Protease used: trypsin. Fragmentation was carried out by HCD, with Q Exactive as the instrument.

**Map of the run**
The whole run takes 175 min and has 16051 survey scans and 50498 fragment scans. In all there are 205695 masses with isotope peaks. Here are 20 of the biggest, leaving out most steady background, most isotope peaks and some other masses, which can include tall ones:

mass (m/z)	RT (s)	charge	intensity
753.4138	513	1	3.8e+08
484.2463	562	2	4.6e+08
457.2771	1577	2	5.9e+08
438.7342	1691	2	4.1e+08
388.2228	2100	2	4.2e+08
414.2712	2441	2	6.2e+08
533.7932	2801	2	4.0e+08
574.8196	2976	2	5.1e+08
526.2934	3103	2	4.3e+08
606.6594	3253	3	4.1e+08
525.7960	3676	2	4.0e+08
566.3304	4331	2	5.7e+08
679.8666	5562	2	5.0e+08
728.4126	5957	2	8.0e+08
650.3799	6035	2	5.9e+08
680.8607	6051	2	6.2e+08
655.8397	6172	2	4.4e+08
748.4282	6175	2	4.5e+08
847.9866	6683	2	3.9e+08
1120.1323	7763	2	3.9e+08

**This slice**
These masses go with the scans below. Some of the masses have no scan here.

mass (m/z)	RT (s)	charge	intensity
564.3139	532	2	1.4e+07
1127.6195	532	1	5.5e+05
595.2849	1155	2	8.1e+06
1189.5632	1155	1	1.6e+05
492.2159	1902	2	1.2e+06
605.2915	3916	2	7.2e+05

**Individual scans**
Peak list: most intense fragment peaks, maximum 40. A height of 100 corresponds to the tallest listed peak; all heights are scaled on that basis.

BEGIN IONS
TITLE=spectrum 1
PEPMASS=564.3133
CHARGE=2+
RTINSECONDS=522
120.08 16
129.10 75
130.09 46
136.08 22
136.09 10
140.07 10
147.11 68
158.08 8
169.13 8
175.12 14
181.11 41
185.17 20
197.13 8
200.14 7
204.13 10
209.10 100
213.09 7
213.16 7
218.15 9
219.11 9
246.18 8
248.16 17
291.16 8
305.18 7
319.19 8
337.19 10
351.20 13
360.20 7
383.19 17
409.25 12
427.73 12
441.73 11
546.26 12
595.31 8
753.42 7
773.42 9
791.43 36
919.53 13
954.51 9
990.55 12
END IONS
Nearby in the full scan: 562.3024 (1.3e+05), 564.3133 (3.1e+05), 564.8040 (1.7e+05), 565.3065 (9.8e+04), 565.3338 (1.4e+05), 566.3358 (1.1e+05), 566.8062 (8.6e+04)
Peak identities:
- y1+, 147.11
- y2+, 246.18
- y3+, 409.25
- y5+, 595.31
- y7+, 791.43
- y8+, 919.53
- y9+, 990.55
- b2+, 209.10
- b3+, 337.19
- b7++, 360.20
- b8++, 441.73
- y1-H2O+, 129.10
- y1-NH3+, 130.09
- y7-H2O+, 773.42
- b3-H2O+, 319.19
- a2+, 181.11
- internal-PV-CO, 169.13
- internal-PV, 197.13
- internal-AK, 200.14
- internal-PVAD, 383.19
- internal-PVADY, 546.26
- imm. Y, 136.08
Peptide candidates:
1. HAKPVADYVK - very high

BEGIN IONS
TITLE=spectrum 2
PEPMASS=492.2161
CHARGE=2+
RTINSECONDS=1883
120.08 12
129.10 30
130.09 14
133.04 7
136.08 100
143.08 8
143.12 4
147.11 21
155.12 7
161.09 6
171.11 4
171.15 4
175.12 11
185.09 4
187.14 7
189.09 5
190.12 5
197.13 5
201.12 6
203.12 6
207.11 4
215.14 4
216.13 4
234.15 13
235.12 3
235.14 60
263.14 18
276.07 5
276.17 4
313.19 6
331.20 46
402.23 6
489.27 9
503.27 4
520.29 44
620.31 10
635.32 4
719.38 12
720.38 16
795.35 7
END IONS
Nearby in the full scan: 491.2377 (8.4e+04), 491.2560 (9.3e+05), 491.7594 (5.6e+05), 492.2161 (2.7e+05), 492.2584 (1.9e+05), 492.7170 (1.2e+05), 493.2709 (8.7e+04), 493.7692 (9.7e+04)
Peak identities:
- y1+, 175.12
- y2+, 276.17
- y4+, 520.29
- y5+, 635.32
- y6+, 795.35
- b2+, 189.09
- y4-NH3+, 503.27
- a2+, 161.09
- imm. F, 120.08
- imm. C(cam), 133.04
Peptide candidates:
1. STC(cam)DPFTR - high

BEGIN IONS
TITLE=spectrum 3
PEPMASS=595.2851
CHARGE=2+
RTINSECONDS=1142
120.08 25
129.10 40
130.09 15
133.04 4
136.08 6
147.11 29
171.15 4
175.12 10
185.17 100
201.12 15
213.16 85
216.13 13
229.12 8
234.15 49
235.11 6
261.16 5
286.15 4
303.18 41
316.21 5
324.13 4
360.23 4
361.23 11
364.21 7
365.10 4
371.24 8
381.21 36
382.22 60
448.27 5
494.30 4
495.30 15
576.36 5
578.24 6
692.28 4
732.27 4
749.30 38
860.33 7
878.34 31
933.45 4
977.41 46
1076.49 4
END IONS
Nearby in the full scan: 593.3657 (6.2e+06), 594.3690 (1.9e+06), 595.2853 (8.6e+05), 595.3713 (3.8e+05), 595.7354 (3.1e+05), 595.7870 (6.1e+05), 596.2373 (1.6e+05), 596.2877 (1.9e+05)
Peak identities:
- y1+, 175.12
- y2+, 303.18
- y4+, 578.24
- y5+, 692.28
- y6+, 749.30
- y7+, 878.34
- y8+, 977.41
- b2+, 213.16
- y2-NH3+, 286.15
- y6-NH3+, 732.27
- y7-H2O+, 860.33
- a2+, 185.17
- internal-VE-CO, 201.12
- internal-VE, 229.12
- imm. C(cam), 133.04
Peptide candidates:
1. VIVEGNC(cam)DQR - very high

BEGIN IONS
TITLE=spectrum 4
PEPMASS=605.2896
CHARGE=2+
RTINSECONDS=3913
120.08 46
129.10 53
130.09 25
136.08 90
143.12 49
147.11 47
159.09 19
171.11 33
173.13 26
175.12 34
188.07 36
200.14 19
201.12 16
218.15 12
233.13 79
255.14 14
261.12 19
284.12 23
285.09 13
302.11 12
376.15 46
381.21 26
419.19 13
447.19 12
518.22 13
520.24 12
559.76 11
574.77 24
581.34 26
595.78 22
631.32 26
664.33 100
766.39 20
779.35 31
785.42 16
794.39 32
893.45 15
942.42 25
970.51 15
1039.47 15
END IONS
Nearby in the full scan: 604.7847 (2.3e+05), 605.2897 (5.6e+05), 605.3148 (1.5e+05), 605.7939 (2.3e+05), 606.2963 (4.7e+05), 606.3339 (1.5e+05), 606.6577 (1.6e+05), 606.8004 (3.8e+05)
Peak identities:
- y1+, 147.11
- y2+, 218.15
- y3+, 381.21
- y6+, 664.33
- y7+, 779.35
- y8+, 942.42
- y9+, 1039.47
- y9++, 520.24
- b2+, 171.11
- y1-H2O+, 129.10
- y1-NH3+, 130.09
- y2-H2O+, 200.14
- y2-NH3+, 201.12
- a2+, 143.12
- internal-PY-CO, 233.13
- internal-PY, 261.12
- internal-DPA, 284.12
- internal-PYD, 376.15
- internal-YDPA, 447.19
- internal-PADYA, 518.22
- imm. Y, 136.08
Peptide candidates:
1. GIPYDPADYAK - high

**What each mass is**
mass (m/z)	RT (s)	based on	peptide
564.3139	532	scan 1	HAKPVADYVK
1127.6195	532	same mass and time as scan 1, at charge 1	HAKPVADYVK
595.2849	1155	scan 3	VIVEGNC(cam)DQR
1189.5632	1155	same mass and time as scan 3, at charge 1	VIVEGNC(cam)DQR
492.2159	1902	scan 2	STC(cam)DPFTR
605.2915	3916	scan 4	GIPYDPADYAK